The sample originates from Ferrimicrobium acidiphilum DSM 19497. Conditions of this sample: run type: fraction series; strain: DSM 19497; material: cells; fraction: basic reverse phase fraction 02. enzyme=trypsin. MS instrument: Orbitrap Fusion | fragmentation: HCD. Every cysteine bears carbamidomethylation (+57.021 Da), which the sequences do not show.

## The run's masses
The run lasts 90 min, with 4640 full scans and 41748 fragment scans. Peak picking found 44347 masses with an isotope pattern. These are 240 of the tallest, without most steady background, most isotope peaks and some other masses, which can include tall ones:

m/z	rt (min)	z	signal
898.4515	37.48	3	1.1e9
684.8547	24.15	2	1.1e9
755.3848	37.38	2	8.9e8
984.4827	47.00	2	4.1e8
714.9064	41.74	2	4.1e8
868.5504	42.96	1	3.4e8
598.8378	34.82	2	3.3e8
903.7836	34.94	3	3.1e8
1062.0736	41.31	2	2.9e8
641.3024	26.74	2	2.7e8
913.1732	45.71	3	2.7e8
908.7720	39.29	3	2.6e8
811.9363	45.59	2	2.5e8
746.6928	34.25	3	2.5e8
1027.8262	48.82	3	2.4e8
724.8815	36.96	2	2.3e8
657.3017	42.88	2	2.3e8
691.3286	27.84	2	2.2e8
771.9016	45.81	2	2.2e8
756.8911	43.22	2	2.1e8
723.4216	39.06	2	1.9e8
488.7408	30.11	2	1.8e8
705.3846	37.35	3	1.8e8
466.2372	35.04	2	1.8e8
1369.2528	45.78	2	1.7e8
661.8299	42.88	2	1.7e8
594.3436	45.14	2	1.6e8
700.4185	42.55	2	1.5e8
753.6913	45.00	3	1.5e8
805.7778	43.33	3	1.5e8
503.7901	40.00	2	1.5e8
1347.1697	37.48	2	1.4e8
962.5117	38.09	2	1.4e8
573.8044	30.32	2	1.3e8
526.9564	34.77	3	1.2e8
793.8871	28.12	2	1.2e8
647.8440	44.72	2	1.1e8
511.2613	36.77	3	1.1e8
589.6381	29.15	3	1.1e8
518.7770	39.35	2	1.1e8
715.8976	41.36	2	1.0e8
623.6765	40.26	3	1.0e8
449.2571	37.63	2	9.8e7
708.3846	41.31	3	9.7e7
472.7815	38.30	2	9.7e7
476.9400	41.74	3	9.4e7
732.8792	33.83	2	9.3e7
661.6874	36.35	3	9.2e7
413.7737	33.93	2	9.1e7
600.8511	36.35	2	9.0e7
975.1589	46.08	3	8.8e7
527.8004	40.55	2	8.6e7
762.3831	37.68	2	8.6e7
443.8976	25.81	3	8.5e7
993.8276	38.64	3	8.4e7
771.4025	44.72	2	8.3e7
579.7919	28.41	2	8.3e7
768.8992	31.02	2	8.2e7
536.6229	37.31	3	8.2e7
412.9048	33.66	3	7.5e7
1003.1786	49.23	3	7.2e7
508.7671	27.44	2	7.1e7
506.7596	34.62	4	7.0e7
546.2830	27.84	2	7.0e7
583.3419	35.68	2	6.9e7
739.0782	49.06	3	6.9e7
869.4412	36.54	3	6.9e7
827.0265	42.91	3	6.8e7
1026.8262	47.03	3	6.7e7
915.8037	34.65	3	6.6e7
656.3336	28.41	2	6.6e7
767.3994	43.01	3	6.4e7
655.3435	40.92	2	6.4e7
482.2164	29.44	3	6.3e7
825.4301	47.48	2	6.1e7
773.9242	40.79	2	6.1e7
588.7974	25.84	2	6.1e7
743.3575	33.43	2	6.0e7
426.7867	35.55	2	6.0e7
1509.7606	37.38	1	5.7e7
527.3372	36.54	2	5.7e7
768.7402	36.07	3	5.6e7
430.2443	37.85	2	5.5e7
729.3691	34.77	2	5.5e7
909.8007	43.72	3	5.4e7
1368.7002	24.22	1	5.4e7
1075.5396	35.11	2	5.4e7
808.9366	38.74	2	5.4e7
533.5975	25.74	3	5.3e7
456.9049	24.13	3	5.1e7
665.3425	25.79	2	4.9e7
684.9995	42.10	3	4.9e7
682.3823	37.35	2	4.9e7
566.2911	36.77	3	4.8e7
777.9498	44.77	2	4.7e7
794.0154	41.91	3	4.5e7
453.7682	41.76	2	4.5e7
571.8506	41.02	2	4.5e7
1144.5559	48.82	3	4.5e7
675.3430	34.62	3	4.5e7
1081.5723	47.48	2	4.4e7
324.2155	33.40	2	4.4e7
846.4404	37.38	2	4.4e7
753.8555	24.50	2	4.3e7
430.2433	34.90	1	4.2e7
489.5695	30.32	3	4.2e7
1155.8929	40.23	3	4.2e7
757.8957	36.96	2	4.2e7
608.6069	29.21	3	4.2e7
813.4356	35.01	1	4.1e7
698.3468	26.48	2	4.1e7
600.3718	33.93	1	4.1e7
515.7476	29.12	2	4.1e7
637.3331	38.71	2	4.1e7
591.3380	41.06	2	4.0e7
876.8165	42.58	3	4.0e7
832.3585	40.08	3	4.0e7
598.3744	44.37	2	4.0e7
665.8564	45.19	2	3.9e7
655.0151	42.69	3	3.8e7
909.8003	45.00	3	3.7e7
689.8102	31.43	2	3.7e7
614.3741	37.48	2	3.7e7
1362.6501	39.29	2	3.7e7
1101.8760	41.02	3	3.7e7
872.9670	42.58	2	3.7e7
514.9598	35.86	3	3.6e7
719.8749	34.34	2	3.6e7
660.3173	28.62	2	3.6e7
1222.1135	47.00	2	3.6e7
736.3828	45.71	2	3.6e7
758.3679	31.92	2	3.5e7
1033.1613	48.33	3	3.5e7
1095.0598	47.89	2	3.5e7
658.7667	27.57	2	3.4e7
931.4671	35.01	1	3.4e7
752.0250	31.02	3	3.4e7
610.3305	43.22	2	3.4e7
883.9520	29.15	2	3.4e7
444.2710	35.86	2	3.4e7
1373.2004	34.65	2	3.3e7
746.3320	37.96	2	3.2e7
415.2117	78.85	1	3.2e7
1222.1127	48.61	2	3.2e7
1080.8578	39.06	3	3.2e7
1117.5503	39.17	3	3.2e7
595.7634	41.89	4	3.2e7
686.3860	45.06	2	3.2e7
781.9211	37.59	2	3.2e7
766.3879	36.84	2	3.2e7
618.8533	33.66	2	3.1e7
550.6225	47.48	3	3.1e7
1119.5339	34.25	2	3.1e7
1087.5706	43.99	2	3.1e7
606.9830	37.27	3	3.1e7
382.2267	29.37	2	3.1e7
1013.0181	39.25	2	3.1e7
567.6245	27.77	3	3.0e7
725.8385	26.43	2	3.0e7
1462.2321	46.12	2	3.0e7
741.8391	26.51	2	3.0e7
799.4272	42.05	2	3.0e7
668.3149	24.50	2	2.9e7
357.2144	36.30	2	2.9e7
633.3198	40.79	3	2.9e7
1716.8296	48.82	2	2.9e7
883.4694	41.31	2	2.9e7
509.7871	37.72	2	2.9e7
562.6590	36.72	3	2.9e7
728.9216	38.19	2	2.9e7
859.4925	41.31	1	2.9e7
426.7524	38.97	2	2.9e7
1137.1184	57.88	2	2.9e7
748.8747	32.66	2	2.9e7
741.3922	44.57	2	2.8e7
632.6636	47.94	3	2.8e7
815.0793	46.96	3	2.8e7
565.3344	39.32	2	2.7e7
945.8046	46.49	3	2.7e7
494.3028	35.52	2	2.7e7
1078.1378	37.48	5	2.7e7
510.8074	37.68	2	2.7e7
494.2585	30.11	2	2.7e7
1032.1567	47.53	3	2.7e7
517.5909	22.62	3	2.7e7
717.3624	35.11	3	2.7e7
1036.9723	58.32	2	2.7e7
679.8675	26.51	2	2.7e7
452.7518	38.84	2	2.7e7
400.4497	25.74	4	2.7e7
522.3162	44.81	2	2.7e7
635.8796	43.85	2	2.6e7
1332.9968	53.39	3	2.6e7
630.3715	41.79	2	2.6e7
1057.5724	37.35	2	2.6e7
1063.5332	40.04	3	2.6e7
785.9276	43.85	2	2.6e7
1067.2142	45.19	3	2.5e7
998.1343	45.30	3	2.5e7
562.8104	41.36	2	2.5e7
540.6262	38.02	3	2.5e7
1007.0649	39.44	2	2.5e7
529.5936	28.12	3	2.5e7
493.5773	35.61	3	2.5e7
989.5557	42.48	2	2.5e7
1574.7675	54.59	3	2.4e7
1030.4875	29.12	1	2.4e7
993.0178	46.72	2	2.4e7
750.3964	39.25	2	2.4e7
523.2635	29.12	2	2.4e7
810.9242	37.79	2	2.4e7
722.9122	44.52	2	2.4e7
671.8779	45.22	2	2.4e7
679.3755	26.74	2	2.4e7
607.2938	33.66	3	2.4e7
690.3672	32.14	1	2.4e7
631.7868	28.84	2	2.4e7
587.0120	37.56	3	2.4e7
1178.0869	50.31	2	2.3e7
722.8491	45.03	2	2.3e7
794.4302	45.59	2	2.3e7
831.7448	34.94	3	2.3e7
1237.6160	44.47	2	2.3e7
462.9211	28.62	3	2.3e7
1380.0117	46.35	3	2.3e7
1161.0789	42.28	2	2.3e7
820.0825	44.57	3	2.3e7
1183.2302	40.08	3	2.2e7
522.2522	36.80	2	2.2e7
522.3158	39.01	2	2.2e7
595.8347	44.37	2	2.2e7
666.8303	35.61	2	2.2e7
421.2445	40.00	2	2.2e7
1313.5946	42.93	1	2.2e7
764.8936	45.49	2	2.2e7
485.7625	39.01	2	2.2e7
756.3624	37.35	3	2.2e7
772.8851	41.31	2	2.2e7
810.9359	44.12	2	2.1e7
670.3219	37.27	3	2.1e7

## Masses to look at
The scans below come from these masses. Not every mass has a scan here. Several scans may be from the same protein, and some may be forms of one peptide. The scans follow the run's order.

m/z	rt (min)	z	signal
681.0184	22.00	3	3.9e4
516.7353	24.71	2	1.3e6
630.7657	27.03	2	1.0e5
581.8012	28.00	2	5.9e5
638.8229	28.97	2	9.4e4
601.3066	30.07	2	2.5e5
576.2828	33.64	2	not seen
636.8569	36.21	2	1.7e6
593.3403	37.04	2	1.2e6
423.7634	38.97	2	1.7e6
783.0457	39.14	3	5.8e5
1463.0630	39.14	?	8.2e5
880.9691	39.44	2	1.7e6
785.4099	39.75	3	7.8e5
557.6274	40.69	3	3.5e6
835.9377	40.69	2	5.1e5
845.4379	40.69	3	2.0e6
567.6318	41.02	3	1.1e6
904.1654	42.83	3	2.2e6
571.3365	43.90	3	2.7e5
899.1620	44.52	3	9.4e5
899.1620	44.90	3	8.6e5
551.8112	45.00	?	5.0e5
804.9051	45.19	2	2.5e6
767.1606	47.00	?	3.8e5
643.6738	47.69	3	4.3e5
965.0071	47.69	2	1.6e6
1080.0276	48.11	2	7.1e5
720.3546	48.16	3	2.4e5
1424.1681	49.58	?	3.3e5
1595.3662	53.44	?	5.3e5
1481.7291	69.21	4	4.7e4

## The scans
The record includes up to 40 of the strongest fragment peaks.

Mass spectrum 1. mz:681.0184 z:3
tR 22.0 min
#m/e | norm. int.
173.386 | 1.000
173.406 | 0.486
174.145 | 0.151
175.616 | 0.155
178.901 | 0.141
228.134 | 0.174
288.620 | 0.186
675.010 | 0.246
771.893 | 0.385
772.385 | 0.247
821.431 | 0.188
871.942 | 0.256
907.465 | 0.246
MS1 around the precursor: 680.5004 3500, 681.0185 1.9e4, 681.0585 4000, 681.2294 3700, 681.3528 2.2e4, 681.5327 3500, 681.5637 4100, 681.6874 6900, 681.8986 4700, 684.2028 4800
What each peak is:
228.134  b2
675.010  parent-H2O+++
771.893  y17++
821.431  y18++
871.942  y19++
907.465  y20++
Candidate: NLATVGSTSTSTGTAKSTGTAK - 60%
Source protein: Uncharacterized protein (FEAC_00890, A0A0D8FYY8), if the peptide is right

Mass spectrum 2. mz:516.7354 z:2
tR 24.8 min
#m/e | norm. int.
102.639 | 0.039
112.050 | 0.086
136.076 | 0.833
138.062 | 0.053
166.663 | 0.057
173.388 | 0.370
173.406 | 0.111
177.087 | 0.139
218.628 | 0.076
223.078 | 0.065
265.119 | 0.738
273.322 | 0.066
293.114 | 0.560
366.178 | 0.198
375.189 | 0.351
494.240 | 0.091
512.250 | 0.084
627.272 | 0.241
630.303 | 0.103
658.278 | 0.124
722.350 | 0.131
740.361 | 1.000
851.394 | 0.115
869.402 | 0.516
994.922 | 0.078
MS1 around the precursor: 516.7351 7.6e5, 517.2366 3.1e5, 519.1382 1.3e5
What each peak is:
136.076  Imm-Y
177.087  y2
265.119  a2
293.114  b2
366.178  int. IDH
375.189  y4
494.240  y5-H2O
512.250  y5
627.272  y6
658.278  b5
722.350  y7-H2O
740.361  y7
851.394  y8-H2O
869.402  y8
Candidate: YEIDHPTSA - 99%
Source protein: Uncharacterized protein (FEAC_00890, A0A0D8FYY8)

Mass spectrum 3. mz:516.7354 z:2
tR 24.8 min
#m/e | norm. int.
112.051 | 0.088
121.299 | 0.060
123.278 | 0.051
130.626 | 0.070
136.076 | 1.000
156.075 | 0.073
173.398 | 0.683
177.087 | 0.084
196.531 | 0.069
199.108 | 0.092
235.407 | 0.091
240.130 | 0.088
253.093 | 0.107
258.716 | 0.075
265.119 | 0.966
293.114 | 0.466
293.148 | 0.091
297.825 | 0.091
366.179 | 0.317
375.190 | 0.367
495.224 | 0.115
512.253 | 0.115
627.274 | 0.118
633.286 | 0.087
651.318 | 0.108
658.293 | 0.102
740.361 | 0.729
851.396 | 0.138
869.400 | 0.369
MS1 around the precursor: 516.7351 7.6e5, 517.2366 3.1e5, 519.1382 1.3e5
Same precursor as scan 2 and at about the same time. Shared peaks include scan 2's b2, b5, y2, y4, y5, y6, y7 and y8.
What each peak is:
136.076  Imm-Y
177.087  y2
199.108  int. PT
253.093  int. DH
265.119  a2
293.114  b2
366.179  int. IDH
375.190  y4
495.224  int. EIDH
512.253  y5
627.274  y6
658.293  b5
740.361  y7
851.396  y8-H2O
869.400  y8
Candidate: YEIDHPTSA - 99%
Source protein: Uncharacterized protein (FEAC_00890, A0A0D8FYY8)

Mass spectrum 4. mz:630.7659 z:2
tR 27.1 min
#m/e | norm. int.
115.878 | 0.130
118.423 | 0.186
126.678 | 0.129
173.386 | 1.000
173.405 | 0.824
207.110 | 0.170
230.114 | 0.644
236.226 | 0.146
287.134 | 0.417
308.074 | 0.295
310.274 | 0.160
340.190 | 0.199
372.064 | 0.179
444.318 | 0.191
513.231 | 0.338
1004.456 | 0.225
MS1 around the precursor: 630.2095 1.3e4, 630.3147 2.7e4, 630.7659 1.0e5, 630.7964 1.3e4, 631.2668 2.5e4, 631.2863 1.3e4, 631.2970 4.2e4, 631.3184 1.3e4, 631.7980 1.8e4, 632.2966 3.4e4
What each peak is:
230.114  y2
287.134  y3
308.074  b2
513.231  y5
Candidate: M(ox)CPIETPEGPN - 90%
Source protein: DNA-directed RNA polymerase subunit beta (rpoB, A0A0D8FWV3)

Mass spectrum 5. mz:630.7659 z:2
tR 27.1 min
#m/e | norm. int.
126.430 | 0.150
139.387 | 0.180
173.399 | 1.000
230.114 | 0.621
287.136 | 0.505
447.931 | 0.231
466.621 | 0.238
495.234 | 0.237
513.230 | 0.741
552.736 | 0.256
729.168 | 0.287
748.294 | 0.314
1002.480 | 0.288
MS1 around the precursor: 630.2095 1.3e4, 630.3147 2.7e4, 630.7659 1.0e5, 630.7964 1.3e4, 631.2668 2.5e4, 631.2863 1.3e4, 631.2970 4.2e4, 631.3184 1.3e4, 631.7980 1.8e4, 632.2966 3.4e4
Same precursor as scan 4 and at about the same time. The peaks in common include scan 4's y2, y3 and y5.
What each peak is:
230.114  y2
287.136  y3
513.230  y5
748.294  b6
Candidate: M(ox)CPIETPEGPN - 75%
Source protein: DNA-directed RNA polymerase subunit beta (rpoB, A0A0D8FWV3), if the peptide is right

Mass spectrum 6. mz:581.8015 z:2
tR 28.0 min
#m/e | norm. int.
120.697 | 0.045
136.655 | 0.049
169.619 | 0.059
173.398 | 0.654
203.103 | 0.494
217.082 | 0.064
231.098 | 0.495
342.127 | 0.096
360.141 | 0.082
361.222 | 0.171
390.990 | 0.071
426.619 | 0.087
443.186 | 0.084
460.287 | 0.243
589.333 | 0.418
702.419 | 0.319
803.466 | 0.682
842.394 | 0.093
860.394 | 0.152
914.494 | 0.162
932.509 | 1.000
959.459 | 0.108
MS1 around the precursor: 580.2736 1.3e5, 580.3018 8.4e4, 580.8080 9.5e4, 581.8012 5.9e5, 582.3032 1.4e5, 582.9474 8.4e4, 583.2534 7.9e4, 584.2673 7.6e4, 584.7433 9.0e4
What each peak is:
203.103  a2
231.098  b2
342.127  b3-H2O
360.141  b3
361.222  y3
443.186  b4-H2O
460.287  y4
589.333  y5
702.419  y6
803.466  y7
914.494  y8-H2O
932.509  y8
Candidate: TEETLEVVSR - 99%
Source protein: Bifunctional phosphoglucose/phosphomannose isomerase (FEAC_12120, A0A0D8FVD4)

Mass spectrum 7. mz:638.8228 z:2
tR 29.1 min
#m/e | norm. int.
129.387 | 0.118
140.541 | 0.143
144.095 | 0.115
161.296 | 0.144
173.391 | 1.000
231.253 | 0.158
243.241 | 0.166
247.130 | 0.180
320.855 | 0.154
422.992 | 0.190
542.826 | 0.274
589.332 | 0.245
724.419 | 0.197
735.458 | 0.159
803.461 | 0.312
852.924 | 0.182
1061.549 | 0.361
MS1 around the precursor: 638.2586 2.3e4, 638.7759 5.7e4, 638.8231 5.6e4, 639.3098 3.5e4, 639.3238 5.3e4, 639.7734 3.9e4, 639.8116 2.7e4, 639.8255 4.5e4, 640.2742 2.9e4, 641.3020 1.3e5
What each peak is:
589.332  y5
803.461  y7
1061.549  y9
Candidate: NTEETLEVVSR - 85%
Source protein: Bifunctional phosphoglucose/phosphomannose isomerase (FEAC_12120, A0A0D8FVD4)

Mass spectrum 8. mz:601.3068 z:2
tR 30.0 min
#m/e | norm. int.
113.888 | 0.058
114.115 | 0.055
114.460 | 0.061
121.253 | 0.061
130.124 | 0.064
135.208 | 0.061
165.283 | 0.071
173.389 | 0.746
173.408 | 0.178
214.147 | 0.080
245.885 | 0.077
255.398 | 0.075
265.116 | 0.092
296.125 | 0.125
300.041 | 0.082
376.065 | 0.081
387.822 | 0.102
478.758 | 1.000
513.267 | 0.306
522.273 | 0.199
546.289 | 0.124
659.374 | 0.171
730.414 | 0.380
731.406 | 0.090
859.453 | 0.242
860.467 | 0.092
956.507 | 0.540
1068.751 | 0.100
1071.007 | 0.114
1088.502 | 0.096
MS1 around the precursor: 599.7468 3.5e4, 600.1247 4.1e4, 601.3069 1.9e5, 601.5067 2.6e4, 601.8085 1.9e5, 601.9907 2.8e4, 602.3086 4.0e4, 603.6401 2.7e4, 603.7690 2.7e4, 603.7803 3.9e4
What each peak is:
478.758  y8++
513.267  y9-H2O++
522.273  y9++
546.289  y4
659.374  y5
730.414  y6
859.453  y7
956.507  y8
Candidate: ASSPEALEEIR - 99%
Source protein: HhH-GPD superfamily base excision DNA repair protein (FEAC_01130, A0A0D8FY85)

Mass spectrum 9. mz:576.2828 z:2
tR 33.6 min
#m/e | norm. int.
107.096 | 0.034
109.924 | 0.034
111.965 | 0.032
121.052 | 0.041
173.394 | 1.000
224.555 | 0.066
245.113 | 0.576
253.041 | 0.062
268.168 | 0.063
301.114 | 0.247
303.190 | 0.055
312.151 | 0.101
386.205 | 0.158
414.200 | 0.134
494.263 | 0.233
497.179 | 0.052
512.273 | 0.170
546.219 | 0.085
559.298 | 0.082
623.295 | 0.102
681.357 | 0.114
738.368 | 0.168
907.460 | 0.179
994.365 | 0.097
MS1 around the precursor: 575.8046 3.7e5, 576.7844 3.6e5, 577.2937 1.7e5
What each peak is:
245.113  y2
268.168  int. PGI
301.114  b3
386.205  a4
414.200  b4
494.263  y5-H2O
512.273  y5
738.368  y7
907.460  b9
Candidate: GENIPEPGIPE - 85%
Source protein: DNA-directed RNA polymerase subunit beta (rpoB, A0A0D8FWV3)

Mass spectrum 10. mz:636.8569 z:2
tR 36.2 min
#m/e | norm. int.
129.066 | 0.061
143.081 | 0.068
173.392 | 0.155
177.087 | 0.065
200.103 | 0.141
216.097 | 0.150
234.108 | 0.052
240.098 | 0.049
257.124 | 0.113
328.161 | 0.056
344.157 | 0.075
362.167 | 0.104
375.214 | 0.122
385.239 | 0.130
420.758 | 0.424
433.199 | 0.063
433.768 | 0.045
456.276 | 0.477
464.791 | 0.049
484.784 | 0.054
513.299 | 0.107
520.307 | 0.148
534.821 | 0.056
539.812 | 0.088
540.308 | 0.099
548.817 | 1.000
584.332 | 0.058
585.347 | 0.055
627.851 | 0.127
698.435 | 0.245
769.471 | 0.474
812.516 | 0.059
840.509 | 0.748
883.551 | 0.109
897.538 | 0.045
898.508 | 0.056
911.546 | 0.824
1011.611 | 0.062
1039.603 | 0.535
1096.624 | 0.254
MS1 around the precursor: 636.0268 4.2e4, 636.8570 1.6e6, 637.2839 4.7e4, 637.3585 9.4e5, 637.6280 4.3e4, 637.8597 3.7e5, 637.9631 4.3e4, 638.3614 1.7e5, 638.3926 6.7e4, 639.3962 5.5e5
What each peak is:
129.066  int. GA
143.081  int. AA
177.087  y2
200.103  int. AQ
216.097  y3-H2O
234.108  y3
257.124  int. AQG
328.161  int. AAQG
344.157  y4-H2O
362.167  y4
375.214  b3
385.239  b7++
420.758  b8++
433.199  y5
456.276  b9++
520.307  b10++
539.812  b11-H2O++
540.308  b11-NH3++
548.817  b11++
584.332  b12++
585.347  b5
627.851  parent-H2O++
698.435  b6
769.471  b7
812.516  a8
840.509  b8
883.551  a9
911.546  b9
1011.611  a10
1039.603  b10
1096.624  b11
Candidate: AFRPLLAAAQGAS - 99%
Source protein: Enoyl-[acyl-carrier-protein] reductase [NADH] (inhA, A0A0D8FYU6)

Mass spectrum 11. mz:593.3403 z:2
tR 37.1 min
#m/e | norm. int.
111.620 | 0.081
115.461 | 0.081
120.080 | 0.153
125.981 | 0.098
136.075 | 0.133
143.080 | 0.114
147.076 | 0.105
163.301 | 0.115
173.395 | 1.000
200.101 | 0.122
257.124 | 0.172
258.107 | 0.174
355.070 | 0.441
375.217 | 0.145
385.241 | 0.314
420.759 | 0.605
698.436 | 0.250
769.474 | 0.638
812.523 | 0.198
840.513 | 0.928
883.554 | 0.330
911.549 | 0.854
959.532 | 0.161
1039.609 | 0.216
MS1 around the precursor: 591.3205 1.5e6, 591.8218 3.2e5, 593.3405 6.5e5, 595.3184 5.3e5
Relative to scan 10, the neutral mass is about 87.03 Da lighter. The peaks in common include that scan's b3, b6, b7, b7++, b8, b8++, b9 and b10. Shifted by that mass: that scan's y3 to 147.076 (y2 here).
What each peak is:
120.080  Imm-F
143.080  int. AA
147.076  y2
257.124  y3-H2O
258.107  y3-NH3
375.217  b3
385.241  b7++
420.759  b8++
698.436  b6
769.474  b7
840.513  b8
883.554  a9
911.549  b9
1039.609  b10
Candidate: AFRPLLAAAQGA - 99%
Source protein: Enoyl-[acyl-carrier-protein] reductase [NADH] (inhA, A0A0D8FYU6)

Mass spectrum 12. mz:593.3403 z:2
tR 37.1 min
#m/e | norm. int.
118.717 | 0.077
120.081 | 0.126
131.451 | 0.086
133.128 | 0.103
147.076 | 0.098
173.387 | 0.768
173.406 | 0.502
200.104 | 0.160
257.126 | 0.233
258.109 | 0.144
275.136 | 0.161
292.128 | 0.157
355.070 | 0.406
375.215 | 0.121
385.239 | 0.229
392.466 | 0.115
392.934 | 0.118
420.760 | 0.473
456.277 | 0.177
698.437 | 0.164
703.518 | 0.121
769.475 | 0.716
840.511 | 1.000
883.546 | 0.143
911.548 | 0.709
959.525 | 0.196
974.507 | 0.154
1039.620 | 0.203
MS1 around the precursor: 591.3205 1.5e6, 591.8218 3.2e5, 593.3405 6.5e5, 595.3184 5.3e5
The same precursor as scan 11 and at about the same time. The peaks in common include scan 11's b3, b6, b7, b7++, b8, b8++, b9 and y2.
What each peak is:
120.081  Imm-F
147.076  y2
200.104  int. AQ
257.126  y3-H2O
258.109  y3-NH3
275.136  y3
375.215  b3
385.239  b7++
420.760  b8++
456.277  b9++
698.437  b6
769.475  b7
840.511  b8
911.548  b9
Candidate: AFRPLLAAAQGA - 99%
Source protein: Enoyl-[acyl-carrier-protein] reductase [NADH] (inhA, A0A0D8FYU6)

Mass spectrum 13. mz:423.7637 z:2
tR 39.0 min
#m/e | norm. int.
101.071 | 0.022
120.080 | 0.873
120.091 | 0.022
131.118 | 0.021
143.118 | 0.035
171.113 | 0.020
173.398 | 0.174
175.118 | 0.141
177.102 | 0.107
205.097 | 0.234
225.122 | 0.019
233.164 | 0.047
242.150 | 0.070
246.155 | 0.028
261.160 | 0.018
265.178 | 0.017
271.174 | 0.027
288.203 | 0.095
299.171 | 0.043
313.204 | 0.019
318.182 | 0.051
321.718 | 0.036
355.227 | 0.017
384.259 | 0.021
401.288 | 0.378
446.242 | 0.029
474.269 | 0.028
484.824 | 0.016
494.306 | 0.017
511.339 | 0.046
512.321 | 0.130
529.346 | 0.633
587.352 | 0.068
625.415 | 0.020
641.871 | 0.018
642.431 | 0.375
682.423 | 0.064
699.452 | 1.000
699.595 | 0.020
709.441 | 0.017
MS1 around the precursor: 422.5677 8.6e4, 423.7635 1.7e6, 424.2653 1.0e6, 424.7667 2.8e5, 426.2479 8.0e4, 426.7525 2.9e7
What each peak is:
101.071  Imm-Q
120.080  Imm-F
143.118  int. GL-CO
171.113  int. GL
175.118  y1
177.102  a2
205.097  b2
242.150  int. LQ
265.178  y4++
271.174  y2-NH3
288.203  y2
299.171  int. GLQ
313.204  y5-NH3++
318.182  b3
321.718  y5++
384.259  y3-NH3
401.288  y3
446.242  b4
511.339  y4-H2O
512.321  y4-NH3
529.346  y4
642.431  y5
682.423  y6-NH3
699.452  y6
Candidate: FGLQLIR - 99%
Source protein: Putative lipoate-protein ligase A (lplA, A0A0D8FUS8)

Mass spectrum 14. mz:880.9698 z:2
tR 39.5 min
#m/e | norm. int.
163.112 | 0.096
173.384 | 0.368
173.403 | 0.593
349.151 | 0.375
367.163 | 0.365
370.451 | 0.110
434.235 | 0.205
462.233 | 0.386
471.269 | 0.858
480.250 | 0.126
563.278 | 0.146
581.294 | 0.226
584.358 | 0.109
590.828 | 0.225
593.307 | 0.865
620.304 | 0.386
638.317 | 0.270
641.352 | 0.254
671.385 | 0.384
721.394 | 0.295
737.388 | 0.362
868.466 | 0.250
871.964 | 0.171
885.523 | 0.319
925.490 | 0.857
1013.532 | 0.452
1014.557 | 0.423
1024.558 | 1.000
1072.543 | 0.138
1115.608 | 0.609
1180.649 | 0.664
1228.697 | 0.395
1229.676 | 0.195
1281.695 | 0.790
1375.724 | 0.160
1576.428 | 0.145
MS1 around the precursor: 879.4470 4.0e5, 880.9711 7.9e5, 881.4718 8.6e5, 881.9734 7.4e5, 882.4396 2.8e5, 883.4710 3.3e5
What each peak is:
349.151  b4-H2O
367.163  b4
462.233  b5-H2O
480.250  b5
563.278  b6-H2O
581.294  b6
590.828  y11++
593.307  y5
620.304  b7-H2O
638.317  b7
641.352  y12++
721.394  y6
737.388  b8
868.466  y7
871.964  parent-H2O++
925.490  y8
1024.558  y9
1180.649  y11
1281.695  y12
Candidate: (pyro)-QPASLTGVVGFKPTYGR - 99%
Source protein: Glutamyl-tRNA(Gln) amidotransferase subunit A (gatA1, A0A0D8FW34)
Probable second peptide in the scan: SINAM(ox)LTETISIPGAAR, charge 2, m/z 880.96; its peaks: y5 471.269, y7 671.385, y10 1014.557, y11 1115.608, y12 1228.697, y13 1375.724

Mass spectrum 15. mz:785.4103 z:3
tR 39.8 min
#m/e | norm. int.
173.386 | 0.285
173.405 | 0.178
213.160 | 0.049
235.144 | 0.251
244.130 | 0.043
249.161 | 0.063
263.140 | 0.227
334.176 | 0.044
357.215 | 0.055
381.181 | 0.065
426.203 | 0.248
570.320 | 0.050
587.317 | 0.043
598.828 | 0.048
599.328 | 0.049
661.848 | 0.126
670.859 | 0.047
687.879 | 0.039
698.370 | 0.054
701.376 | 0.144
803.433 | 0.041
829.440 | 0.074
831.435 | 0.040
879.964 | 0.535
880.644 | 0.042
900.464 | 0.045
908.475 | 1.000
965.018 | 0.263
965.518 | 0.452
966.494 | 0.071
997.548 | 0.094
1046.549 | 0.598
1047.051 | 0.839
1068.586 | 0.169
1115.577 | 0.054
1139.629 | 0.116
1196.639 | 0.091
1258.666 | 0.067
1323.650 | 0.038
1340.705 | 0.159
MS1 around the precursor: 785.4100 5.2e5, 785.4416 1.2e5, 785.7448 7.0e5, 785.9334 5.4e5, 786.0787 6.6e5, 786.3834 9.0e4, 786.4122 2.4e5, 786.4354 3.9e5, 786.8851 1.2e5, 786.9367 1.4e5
What each peak is:
213.160  int. VL
235.144  a2
263.140  b2
334.176  int. YLG
426.203  b3
687.879  y12++
831.435  y15++
879.964  y16++
908.475  y17++
965.018  y18++
965.518  y18++ 13C
1046.549  y19++
1047.051  y19++ 13C
Candidate: YVYLGPGTEIRPYTVLGDNAR - 90%
Source protein: D-glycero-alpha-D-manno-heptose 1-phosphate guanylyltransferase (hddC2, A0A0D8FXH3)

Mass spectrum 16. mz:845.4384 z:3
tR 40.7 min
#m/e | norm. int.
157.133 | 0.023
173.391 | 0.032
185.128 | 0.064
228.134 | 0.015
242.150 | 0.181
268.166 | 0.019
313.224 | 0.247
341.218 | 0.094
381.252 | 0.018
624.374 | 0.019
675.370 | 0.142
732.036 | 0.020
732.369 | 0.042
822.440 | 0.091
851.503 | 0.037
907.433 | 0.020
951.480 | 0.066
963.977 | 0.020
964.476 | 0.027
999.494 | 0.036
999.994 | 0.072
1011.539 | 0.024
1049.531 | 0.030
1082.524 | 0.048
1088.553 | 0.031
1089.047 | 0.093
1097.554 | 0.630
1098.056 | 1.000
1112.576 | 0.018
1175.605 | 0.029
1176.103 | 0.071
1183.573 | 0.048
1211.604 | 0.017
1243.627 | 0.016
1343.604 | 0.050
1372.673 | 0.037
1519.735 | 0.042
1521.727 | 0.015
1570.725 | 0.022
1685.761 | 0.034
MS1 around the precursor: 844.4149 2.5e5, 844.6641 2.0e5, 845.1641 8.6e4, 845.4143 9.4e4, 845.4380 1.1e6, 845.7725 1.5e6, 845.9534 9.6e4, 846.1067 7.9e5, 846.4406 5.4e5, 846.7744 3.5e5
What each peak is:
157.133  a2
185.128  b2
228.134  int. NL
242.150  b3
268.166  int. PVA
313.224  a4
341.218  b4
381.252  int. PVAL
624.374  int. PVALKD
675.370  y7
822.440  y8
907.433  y16++
951.480  y9
963.977  y17++
964.476  y17++ 13C
999.494  y18++
999.994  y18++ 13C
1082.524  y10
1088.553  y20-H2O++
1089.047  y20-NH3++
1097.554  y20++
1098.056  y20++ 13C
1175.605  y22++
1176.103  y22++ 13C
1183.573  y11
1343.604  y12
1570.725  y14
1685.761  y15
Candidate: LAGVPVALKDNLCTMEFPTTAASK - 99%
Source protein: Glutamyl-tRNA(Gln) amidotransferase subunit A (gatA1, A0A0D8FW34)

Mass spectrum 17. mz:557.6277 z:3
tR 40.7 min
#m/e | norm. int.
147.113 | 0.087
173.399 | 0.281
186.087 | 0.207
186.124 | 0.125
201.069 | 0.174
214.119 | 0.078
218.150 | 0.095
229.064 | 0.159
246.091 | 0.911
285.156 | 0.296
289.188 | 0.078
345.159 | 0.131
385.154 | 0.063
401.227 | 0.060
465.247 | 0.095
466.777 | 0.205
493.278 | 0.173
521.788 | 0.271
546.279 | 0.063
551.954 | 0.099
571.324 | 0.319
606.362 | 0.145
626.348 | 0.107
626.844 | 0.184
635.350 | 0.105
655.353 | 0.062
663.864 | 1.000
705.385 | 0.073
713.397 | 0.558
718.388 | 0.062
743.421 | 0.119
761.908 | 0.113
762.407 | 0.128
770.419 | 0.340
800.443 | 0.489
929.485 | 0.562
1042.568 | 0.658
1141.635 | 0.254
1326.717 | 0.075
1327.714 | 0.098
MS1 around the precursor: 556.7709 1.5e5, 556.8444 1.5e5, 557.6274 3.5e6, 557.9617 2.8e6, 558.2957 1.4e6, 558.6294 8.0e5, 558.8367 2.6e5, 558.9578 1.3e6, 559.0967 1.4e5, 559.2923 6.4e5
What each peak is:
147.113  y1
186.087  int. GQ
186.124  int. NV-CO
214.119  int. NV
218.150  y2
229.064  b2-NH3
246.091  b2
285.156  int. VGQ
289.188  y3
345.159  b3
385.154  b4-NH3
465.247  y9++
493.278  y5
521.788  y10++
551.954  parent-NH3+++
571.324  y11++
606.362  y6
626.348  y12-H2O++
626.844  y12-NH3++
635.350  y12++
655.353  y13-NH3++
663.864  y13++
713.397  y14++
743.421  y7
761.908  y15-NH3++
762.407  y15-NH3++ 13C
770.419  y15++
800.443  y8
929.485  y9
1042.568  y10
1141.635  y11
1326.717  y13
1327.714  y13 13C
Candidate: MNVGQVLEGHLGFAAK - 99%
Source protein: DNA-directed RNA polymerase subunit beta (rpoB, A0A0D8FWV3)

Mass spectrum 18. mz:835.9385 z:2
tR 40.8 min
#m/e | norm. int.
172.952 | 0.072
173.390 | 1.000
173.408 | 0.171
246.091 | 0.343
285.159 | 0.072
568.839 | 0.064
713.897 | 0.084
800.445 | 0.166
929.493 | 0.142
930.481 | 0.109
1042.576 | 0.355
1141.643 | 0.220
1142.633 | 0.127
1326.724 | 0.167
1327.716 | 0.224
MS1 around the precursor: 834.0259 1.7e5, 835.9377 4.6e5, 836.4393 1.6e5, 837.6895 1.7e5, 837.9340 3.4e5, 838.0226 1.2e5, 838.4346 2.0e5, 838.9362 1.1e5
Same neutral mass as scan 17, at another charge and at about the same time. The peaks in common include scan 17's b2, y8, y9, y10, y11 and y13.
What each peak is:
246.091  b2
285.159  int. VGQ
800.445  y8
929.493  y9
1042.576  y10
1141.643  y11
1326.724  y13
1327.716  y13 13C
Candidate: MNVGQVLEGHLGFAAK - 90%
Source protein: DNA-directed RNA polymerase subunit beta (rpoB, A0A0D8FWV3)

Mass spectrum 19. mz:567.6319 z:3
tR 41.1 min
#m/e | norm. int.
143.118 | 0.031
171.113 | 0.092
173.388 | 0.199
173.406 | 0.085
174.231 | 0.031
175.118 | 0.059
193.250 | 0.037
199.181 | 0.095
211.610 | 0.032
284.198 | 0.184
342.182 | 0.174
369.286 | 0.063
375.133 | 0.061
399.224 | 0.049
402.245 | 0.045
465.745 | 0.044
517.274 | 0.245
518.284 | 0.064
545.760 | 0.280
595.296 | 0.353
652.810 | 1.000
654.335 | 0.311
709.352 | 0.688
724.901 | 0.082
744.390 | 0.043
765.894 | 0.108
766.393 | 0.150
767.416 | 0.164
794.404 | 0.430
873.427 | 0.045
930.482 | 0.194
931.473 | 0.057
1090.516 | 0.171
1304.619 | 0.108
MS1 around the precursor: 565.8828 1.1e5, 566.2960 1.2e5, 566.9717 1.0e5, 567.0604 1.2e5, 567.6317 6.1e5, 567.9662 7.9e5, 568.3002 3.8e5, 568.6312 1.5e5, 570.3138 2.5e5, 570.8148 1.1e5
What each peak is:
143.118  a2
171.113  b2
175.118  y1
284.198  b3
375.133  int. DVC
399.224  int. GLID
465.745  y8++
517.274  y5
545.760  y9++
595.296  y10++
652.810  y11++
654.335  y6
709.352  y12++
765.894  y13++
766.393  y13++ 13C
767.416  y7
794.404  y14++
930.482  y8
1090.516  y9
1304.619  y11
Candidate: LGLIDVCYLHGGLDR - 99%
Source protein: 8-oxoguanine deaminase (FEAC_12620, A0A0D8FUH7)

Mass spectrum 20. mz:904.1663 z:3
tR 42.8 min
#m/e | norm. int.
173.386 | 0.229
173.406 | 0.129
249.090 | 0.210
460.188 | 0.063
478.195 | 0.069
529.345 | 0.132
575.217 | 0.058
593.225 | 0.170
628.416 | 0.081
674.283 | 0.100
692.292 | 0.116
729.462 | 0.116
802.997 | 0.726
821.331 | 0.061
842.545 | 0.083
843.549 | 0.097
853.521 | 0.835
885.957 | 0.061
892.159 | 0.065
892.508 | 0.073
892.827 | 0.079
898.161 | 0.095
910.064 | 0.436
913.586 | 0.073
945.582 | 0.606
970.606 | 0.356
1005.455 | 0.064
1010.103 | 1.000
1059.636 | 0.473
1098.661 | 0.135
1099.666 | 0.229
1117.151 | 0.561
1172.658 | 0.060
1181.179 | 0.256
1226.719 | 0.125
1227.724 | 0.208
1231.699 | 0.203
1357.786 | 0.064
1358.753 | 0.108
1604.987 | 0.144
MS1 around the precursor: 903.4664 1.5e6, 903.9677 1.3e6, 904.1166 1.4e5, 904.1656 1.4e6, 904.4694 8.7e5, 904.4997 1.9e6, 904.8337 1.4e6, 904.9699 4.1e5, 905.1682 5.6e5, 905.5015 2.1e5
What each peak is:
249.090  b2
460.188  b4-H2O
478.195  b4
575.217  b5-H2O
593.225  b5
674.283  b6-H2O
692.292  b6
802.997  y15++
821.331  b7
853.521  y16++
898.161  parent-H2O+++
910.064  y17++
945.582  y18++
1005.455  b9
1010.103  y19++
1059.636  y20++
1117.151  y21++
1172.658  y22-NH3++
1181.179  y22++
1231.699  y23++
1604.987  y15
Candidate: M(ox)TTQDVEAITPQSLINIRPVVAAVK - 90%
Source protein: DNA-directed RNA polymerase subunit beta (rpoB, A0A0D8FWV3)

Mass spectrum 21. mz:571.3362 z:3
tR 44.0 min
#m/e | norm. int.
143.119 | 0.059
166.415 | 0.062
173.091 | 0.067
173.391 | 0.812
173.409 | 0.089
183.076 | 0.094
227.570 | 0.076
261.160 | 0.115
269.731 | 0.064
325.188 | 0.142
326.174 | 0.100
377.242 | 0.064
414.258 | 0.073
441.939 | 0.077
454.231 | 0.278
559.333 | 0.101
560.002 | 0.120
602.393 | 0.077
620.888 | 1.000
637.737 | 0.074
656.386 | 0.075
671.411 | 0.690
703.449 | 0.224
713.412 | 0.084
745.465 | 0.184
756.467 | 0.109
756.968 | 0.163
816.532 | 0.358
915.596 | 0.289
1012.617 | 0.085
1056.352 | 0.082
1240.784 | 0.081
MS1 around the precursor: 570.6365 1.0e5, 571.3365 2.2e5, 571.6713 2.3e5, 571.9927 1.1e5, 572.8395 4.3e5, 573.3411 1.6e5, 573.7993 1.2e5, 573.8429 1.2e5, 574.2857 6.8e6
What each peak is:
173.091  a2
183.076  b2-H2O
326.174  int. PDI
454.231  b5-H2O
602.393  y5
620.888  y11++
671.411  y12++
703.449  y6
756.467  y14++
756.968  y14++ 13C
816.532  y7
915.596  y8
1240.784  y11
Candidate: EAGLTPDIVLTSVLKR - 90%
Source protein: 2,3-bisphosphoglycerate-dependent phosphoglycerate mutase (gpmA, A0A0D8FVC7)

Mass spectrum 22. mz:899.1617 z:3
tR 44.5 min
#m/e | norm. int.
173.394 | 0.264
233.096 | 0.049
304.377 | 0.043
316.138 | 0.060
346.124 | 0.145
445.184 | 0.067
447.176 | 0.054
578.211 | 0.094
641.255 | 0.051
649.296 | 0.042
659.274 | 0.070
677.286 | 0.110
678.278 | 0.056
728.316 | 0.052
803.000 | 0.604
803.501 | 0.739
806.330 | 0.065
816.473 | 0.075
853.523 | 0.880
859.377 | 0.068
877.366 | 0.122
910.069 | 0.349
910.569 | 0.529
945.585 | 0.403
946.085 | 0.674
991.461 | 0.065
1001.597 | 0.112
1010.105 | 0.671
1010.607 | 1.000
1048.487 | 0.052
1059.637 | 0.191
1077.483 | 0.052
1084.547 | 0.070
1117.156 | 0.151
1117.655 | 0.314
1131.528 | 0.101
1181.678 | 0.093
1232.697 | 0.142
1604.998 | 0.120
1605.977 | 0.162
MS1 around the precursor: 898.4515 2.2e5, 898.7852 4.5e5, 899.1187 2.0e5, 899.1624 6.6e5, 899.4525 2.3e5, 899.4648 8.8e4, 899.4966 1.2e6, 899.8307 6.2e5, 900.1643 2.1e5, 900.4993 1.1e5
Against scan 20, this peptide measures about 15.01 Da lighter. Recurring here: scan 20's y15, y15++, y16++, y17++, y18++, y19++, y20++ and y21++. Shifted by that mass: scan 20's b5 to 578.211, b6 to 677.286, b7 to 806.330.
What each peak is:
233.096  b2
316.138  b3-H2O
346.124  int. TQ(deam)D
445.184  b4-H2O
447.176  int. TTQ(deam)D
578.211  b5
659.274  b6-H2O
677.286  b6
803.000  y15++
803.501  y15++ 13C
806.330  b7
853.523  y16++
877.366  b8
910.069  y17++
910.569  y17++ 13C
945.585  y18++
946.085  y18++ 13C
1001.597  y19-NH3++
1010.105  y19++
1010.607  y19++ 13C
1059.637  y20++
1117.156  y21++
1117.655  y21++ 13C
1181.678  y22++
1604.998  y15
Candidate: MTTQ(deam)DVEAITPQSLINIRPVVAAVK - 90%
Source protein: DNA-directed RNA polymerase subunit beta (rpoB, A0A0D8FWV3)

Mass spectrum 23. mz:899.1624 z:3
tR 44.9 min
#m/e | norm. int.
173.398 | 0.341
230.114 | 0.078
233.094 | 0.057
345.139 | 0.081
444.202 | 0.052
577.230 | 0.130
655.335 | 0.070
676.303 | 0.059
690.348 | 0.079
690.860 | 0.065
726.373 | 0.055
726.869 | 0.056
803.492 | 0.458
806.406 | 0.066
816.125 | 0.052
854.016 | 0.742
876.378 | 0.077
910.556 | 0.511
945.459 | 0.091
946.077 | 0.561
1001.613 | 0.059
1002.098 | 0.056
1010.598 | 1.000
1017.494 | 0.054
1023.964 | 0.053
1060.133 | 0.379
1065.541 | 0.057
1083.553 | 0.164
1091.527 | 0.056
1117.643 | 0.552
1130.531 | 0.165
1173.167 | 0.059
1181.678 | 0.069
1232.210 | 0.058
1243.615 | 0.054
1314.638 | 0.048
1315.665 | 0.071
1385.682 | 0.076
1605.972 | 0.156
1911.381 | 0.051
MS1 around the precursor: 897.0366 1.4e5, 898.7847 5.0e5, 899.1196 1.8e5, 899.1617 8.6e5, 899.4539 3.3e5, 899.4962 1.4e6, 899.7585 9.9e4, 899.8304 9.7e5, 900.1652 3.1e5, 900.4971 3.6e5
What each peak is:
230.114  int. TQ
233.094  b2
345.139  int. TQD
577.230  b5
676.303  b6
803.492  y15++
854.016  y16++
876.378  b8
910.556  y17++
946.077  y18++
1002.098  y19-NH3++
1010.598  y19++
1060.133  y20++
1117.643  y21++
1173.167  y22-NH3++
1181.678  y22++
1232.210  y23++
1605.972  y15
Candidate: MTTQDVEAITPQ(deam)SLINIRPVVAAVK - 45%; or MTTQDVEAITPQSLIN(deam)IRPVVAAVK - 30%
The site of the modification is ambiguous.
Source protein: DNA-directed RNA polymerase subunit beta (rpoB, A0A0D8FWV3), if the peptide is right

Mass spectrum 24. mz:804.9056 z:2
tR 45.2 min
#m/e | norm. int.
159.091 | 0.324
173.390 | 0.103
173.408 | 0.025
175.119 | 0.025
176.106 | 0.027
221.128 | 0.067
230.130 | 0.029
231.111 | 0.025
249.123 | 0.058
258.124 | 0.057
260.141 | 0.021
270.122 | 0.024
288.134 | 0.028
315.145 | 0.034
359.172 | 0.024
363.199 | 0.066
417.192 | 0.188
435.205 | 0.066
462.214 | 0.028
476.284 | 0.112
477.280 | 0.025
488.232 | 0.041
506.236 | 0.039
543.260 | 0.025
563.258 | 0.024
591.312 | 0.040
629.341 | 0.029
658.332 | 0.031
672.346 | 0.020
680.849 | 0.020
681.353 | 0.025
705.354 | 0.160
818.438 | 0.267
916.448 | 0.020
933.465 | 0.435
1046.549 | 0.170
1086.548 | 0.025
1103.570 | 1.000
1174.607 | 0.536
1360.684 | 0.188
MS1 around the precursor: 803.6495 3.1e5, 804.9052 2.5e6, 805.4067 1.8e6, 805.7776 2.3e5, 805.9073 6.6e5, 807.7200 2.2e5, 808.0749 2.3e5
What each peak is:
159.091  Imm-W
175.119  y1
221.128  a2
230.130  int. WA-CO
231.111  b2-H2O
249.123  b2
258.124  int. WA
260.141  int. TW-CO
270.122  int. TW-H2O
288.134  int. TW
315.145  int. WAG
359.172  int. TWA
363.199  y3
417.192  b3-H2O
435.205  b3
476.284  y4
488.232  b4-H2O
506.236  b4
563.258  b5
591.312  y5
658.332  b6-H2O
680.849  y12++
681.353  y12++ 13C
705.354  y6
818.438  y7
933.465  y8
1046.549  y9
1086.548  y10-NH3
1103.570  y10
1174.607  y11
1360.684  y12
Candidate: FTWAGLDLNDISTR - 99%
Source protein: D-glycero-alpha-D-manno-heptose 1-phosphate guanylyltransferase (hddC2, A0A0D8FXH3)

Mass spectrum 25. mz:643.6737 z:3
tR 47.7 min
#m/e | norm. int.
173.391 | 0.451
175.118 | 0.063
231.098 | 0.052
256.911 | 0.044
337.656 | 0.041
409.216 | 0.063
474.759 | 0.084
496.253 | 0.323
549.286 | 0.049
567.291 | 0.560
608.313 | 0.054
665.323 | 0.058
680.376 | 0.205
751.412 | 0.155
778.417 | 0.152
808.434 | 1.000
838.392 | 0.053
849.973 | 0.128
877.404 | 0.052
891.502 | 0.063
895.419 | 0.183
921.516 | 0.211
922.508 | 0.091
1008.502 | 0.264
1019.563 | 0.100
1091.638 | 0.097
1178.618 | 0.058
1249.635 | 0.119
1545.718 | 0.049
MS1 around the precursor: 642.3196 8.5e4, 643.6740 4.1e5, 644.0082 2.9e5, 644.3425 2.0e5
What each peak is:
175.118  y1
231.098  b2
409.216  y3
496.253  y4
549.286  y5-H2O
567.291  y5
680.376  y6
751.412  y7
808.434  y8
838.392  b8
849.973  y17++
877.404  b9-H2O
895.419  b9
921.516  y9
1008.502  b10
1178.618  b12
1249.635  b13
Candidate: ETPEGPNIGLIGALASYAR - 99%
Source protein: DNA-directed RNA polymerase subunit beta (rpoB, A0A0D8FWV3)

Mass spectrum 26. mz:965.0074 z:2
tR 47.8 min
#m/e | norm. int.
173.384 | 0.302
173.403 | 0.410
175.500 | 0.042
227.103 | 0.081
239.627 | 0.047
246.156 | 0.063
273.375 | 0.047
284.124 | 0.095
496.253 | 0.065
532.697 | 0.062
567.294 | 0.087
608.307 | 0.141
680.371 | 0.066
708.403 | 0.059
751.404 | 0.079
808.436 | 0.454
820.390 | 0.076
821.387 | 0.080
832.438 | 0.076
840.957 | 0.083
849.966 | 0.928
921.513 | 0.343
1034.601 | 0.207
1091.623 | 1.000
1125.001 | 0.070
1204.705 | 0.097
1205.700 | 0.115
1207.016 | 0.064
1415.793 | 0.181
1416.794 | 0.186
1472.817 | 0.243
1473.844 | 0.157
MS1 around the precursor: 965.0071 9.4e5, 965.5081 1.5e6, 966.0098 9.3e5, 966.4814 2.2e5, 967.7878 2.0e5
Same neutral mass as scan 25, at another charge and at about the same time. Shared peaks include that scan's y4, y5, y6, y7, y8, y9 and y17++.
What each peak is:
227.103  int. PE
246.156  y2
284.124  int. PEG
496.253  y4
567.294  y5
608.307  int. PEGPNI
680.371  y6
708.403  y14++
751.404  y7
808.436  y8
820.390  b8-H2O
821.387  b8-H2O 13C
840.957  y17-H2O++
849.966  y17++
921.513  y9
1034.601  y10
1091.623  y11
1204.705  y12
1205.700  y12 13C
1415.793  y14
1416.794  y14 13C
1472.817  y15
Candidate: ETPEGPNIGLIGALASYAR - 99%
Source protein: DNA-directed RNA polymerase subunit beta (rpoB, A0A0D8FWV3)

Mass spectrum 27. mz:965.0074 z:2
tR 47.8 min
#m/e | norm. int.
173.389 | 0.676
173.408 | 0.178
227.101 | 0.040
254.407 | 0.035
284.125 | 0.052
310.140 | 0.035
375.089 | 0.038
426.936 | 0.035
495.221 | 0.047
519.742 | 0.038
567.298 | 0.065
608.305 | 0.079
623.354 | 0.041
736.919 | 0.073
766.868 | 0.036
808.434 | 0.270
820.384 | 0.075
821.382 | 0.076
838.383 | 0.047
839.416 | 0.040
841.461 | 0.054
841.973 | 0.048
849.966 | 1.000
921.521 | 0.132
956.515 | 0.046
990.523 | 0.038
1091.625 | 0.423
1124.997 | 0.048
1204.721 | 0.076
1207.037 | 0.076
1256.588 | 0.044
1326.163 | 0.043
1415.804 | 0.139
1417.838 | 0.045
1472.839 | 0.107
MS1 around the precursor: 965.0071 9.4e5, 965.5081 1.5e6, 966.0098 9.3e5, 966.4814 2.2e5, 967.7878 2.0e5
Same precursor as scan 26 and at about the same time. The peaks in common include scan 26's y5, y8, y9, y11, y12, y14, y15 and y17++.
What each peak is:
284.125  int. PEG
310.140  b3-H2O
495.221  int. PEGPN
567.298  y5
608.305  int. PEGPNI
736.919  y15++
808.434  y8
820.384  b8-H2O
821.382  b8-NH3
841.461  y17-NH3++
849.966  y17++
921.521  y9
1091.625  y11
1204.721  y12
1415.804  y14
1472.839  y15
Candidate: ETPEGPNIGLIGALASYAR - 90%
Source protein: DNA-directed RNA polymerase subunit beta (rpoB, A0A0D8FWV3)

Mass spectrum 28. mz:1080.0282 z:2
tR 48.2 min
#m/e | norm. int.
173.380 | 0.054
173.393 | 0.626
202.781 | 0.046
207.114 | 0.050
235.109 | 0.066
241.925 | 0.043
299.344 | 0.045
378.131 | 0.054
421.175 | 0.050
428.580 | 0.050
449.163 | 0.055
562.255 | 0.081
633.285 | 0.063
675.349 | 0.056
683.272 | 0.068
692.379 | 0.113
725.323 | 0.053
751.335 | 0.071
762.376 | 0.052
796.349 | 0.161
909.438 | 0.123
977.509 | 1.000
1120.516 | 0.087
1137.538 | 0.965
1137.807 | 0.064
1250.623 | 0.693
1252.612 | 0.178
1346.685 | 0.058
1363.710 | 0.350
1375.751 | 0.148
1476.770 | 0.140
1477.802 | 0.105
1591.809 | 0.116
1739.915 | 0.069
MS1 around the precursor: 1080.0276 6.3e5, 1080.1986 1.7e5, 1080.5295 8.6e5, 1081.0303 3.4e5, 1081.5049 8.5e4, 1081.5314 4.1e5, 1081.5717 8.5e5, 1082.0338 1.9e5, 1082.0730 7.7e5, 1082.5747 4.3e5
What each peak is:
207.114  a2
235.109  b2
378.131  int. DFD
421.175  b4
675.349  y6-NH3
683.272  b6
692.379  y6
762.376  y7-NH3
796.349  b7
909.438  b8
977.509  y9
1120.516  y10-NH3
1137.538  y10
1250.623  y11
1346.685  y12-NH3
1363.710  y12
1476.770  y13
1591.809  y14
Candidate: AYADFDLLLCPTSPTTAFR - 99%
Source protein: Glutamyl-tRNA(Gln) amidotransferase subunit A (gatA1, A0A0D8FW34)

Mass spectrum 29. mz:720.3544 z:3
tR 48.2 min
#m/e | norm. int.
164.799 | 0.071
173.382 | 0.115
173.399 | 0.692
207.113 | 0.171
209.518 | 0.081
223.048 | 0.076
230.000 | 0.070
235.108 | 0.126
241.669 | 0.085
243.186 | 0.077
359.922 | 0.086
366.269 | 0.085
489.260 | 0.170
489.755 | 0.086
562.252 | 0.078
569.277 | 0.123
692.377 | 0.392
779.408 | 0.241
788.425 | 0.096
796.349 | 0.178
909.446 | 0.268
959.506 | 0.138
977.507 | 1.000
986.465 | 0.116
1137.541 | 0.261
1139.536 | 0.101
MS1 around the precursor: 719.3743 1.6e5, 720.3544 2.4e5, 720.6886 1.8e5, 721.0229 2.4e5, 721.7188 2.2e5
Same neutral mass as scan 28, in a different charge state and at about the same time. The peaks in common include scan 28's b2, b7, b8, y6, y9 and y10.
What each peak is:
207.113  a2
235.108  b2
489.260  y9++
569.277  y10++
692.377  y6
779.408  y7
796.349  b7
909.446  b8
959.506  y9-H2O
977.507  y9
1137.541  y10
Candidate: AYADFDLLLCPTSPTTAFR - 90%
Source protein: Glutamyl-tRNA(Gln) amidotransferase subunit A (gatA1, A0A0D8FW34)

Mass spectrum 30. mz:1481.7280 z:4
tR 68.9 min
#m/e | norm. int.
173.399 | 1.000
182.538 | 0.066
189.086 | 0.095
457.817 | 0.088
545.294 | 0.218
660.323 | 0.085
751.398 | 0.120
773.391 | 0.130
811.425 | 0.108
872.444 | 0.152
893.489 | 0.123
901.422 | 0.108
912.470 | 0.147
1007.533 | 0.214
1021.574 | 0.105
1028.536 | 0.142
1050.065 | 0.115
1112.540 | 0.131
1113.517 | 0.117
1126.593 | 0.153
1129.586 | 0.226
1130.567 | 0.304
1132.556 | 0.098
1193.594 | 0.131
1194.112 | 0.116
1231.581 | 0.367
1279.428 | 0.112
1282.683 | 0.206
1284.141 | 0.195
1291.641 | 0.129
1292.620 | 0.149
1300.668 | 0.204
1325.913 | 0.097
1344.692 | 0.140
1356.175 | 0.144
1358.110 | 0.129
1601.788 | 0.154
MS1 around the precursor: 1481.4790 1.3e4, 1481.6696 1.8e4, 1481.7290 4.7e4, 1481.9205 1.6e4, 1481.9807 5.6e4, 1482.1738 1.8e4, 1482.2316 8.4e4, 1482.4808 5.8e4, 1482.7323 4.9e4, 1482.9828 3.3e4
What each peak is: none
Candidate: unassigned

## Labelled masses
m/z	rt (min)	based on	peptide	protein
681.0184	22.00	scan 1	NLATVGSTSTSTGTAKSTGTAK (uncertain)	Uncharacterized protein (A0A0D8FYY8), if the peptide is right
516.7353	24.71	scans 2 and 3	YEIDHPTSA	Uncharacterized protein (A0A0D8FYY8)
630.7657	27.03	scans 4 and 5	M(ox)CPIETPEGPN	rpoB
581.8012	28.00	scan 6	TEETLEVVSR	Bifunctional phosphoglucose/phosphomannose isomerase (A0A0D8FVD4)
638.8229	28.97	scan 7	NTEETLEVVSR	Bifunctional phosphoglucose/phosphomannose isomerase (A0A0D8FVD4)
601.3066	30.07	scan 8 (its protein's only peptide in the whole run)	ASSPEALEEIR	HhH-GPD superfamily base excision DNA repair protein (A0A0D8FY85) (rests on one peptide)
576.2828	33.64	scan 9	GENIPEPGIPE	rpoB
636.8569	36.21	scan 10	AFRPLLAAAQGAS	inhA
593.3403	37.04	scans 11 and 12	AFRPLLAAAQGA	inhA
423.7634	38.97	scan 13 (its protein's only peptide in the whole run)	FGLQLIR	lplA (rests on one peptide)
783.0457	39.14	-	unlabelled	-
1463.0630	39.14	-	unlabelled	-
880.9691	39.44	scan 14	(pyro)-QPASLTGVVGFKPTYGR	gatA1
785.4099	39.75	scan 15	YVYLGPGTEIRPYTVLGDNAR	hddC2
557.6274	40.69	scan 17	MNVGQVLEGHLGFAAK	rpoB
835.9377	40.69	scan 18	MNVGQVLEGHLGFAAK	rpoB
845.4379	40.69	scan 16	LAGVPVALKDNLCTMEFPTTAASK	gatA1
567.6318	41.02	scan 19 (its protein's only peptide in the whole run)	LGLIDVCYLHGGLDR	8-oxoguanine deaminase (A0A0D8FUH7) (rests on one peptide)
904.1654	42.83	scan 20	M(ox)TTQDVEAITPQSLINIRPVVAAVK	rpoB
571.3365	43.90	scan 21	EAGLTPDIVLTSVLKR	gpmA
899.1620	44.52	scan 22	MTTQ(deam)DVEAITPQSLINIRPVVAAVK	rpoB
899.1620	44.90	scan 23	MTTQDVEAITPQ(deam)SLINIRPVVAAVK (only a guess)	rpoB, if the peptide is right
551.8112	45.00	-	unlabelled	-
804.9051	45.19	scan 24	FTWAGLDLNDISTR	hddC2
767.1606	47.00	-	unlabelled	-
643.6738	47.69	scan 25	ETPEGPNIGLIGALASYAR	rpoB
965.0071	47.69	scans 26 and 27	ETPEGPNIGLIGALASYAR	rpoB
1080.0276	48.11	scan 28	AYADFDLLLCPTSPTTAFR	gatA1
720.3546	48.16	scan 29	AYADFDLLLCPTSPTTAFR	gatA1
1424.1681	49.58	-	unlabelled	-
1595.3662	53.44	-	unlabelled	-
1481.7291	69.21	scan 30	unlabelled	-

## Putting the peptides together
- Scans 4, 9, 17, 18, 20, 22, 25, 26 and 27: 5 peptides of DNA-directed RNA polymerase subunit beta (rpoB, A0A0D8FWV3). These scans cover residues 369-393, 448-470, 917-932 and 1108-1118 of its 1183 residues. Scans 5 and 23 may belong here too.
- Scans 6 and 7: 2 peptides of Bifunctional phosphoglucose/phosphomannose isomerase (FEAC_12120, A0A0D8FVD4). These scans cover residues 94-104 of its 345 residues.
- Scans 10, 11 and 12: 2 peptides of Enoyl-[acyl-carrier-protein] reductase [NADH] (inhA, A0A0D8FYU6). These scans cover residues 129-141 of its 257 residues.
- Scans 14, 16, 28 and 29: 3 peptides of Glutamyl-tRNA(Gln) amidotransferase subunit A (gatA1, A0A0D8FW34). These scans cover residues 73-96, 183-199 and 392-410 of its 478 residues.
- Scans 15 and 24: 2 peptides of D-glycero-alpha-D-manno-heptose 1-phosphate guanylyltransferase (hddC2, A0A0D8FXH3). These scans cover residues 272-292 and 676-689 of its 838 residues.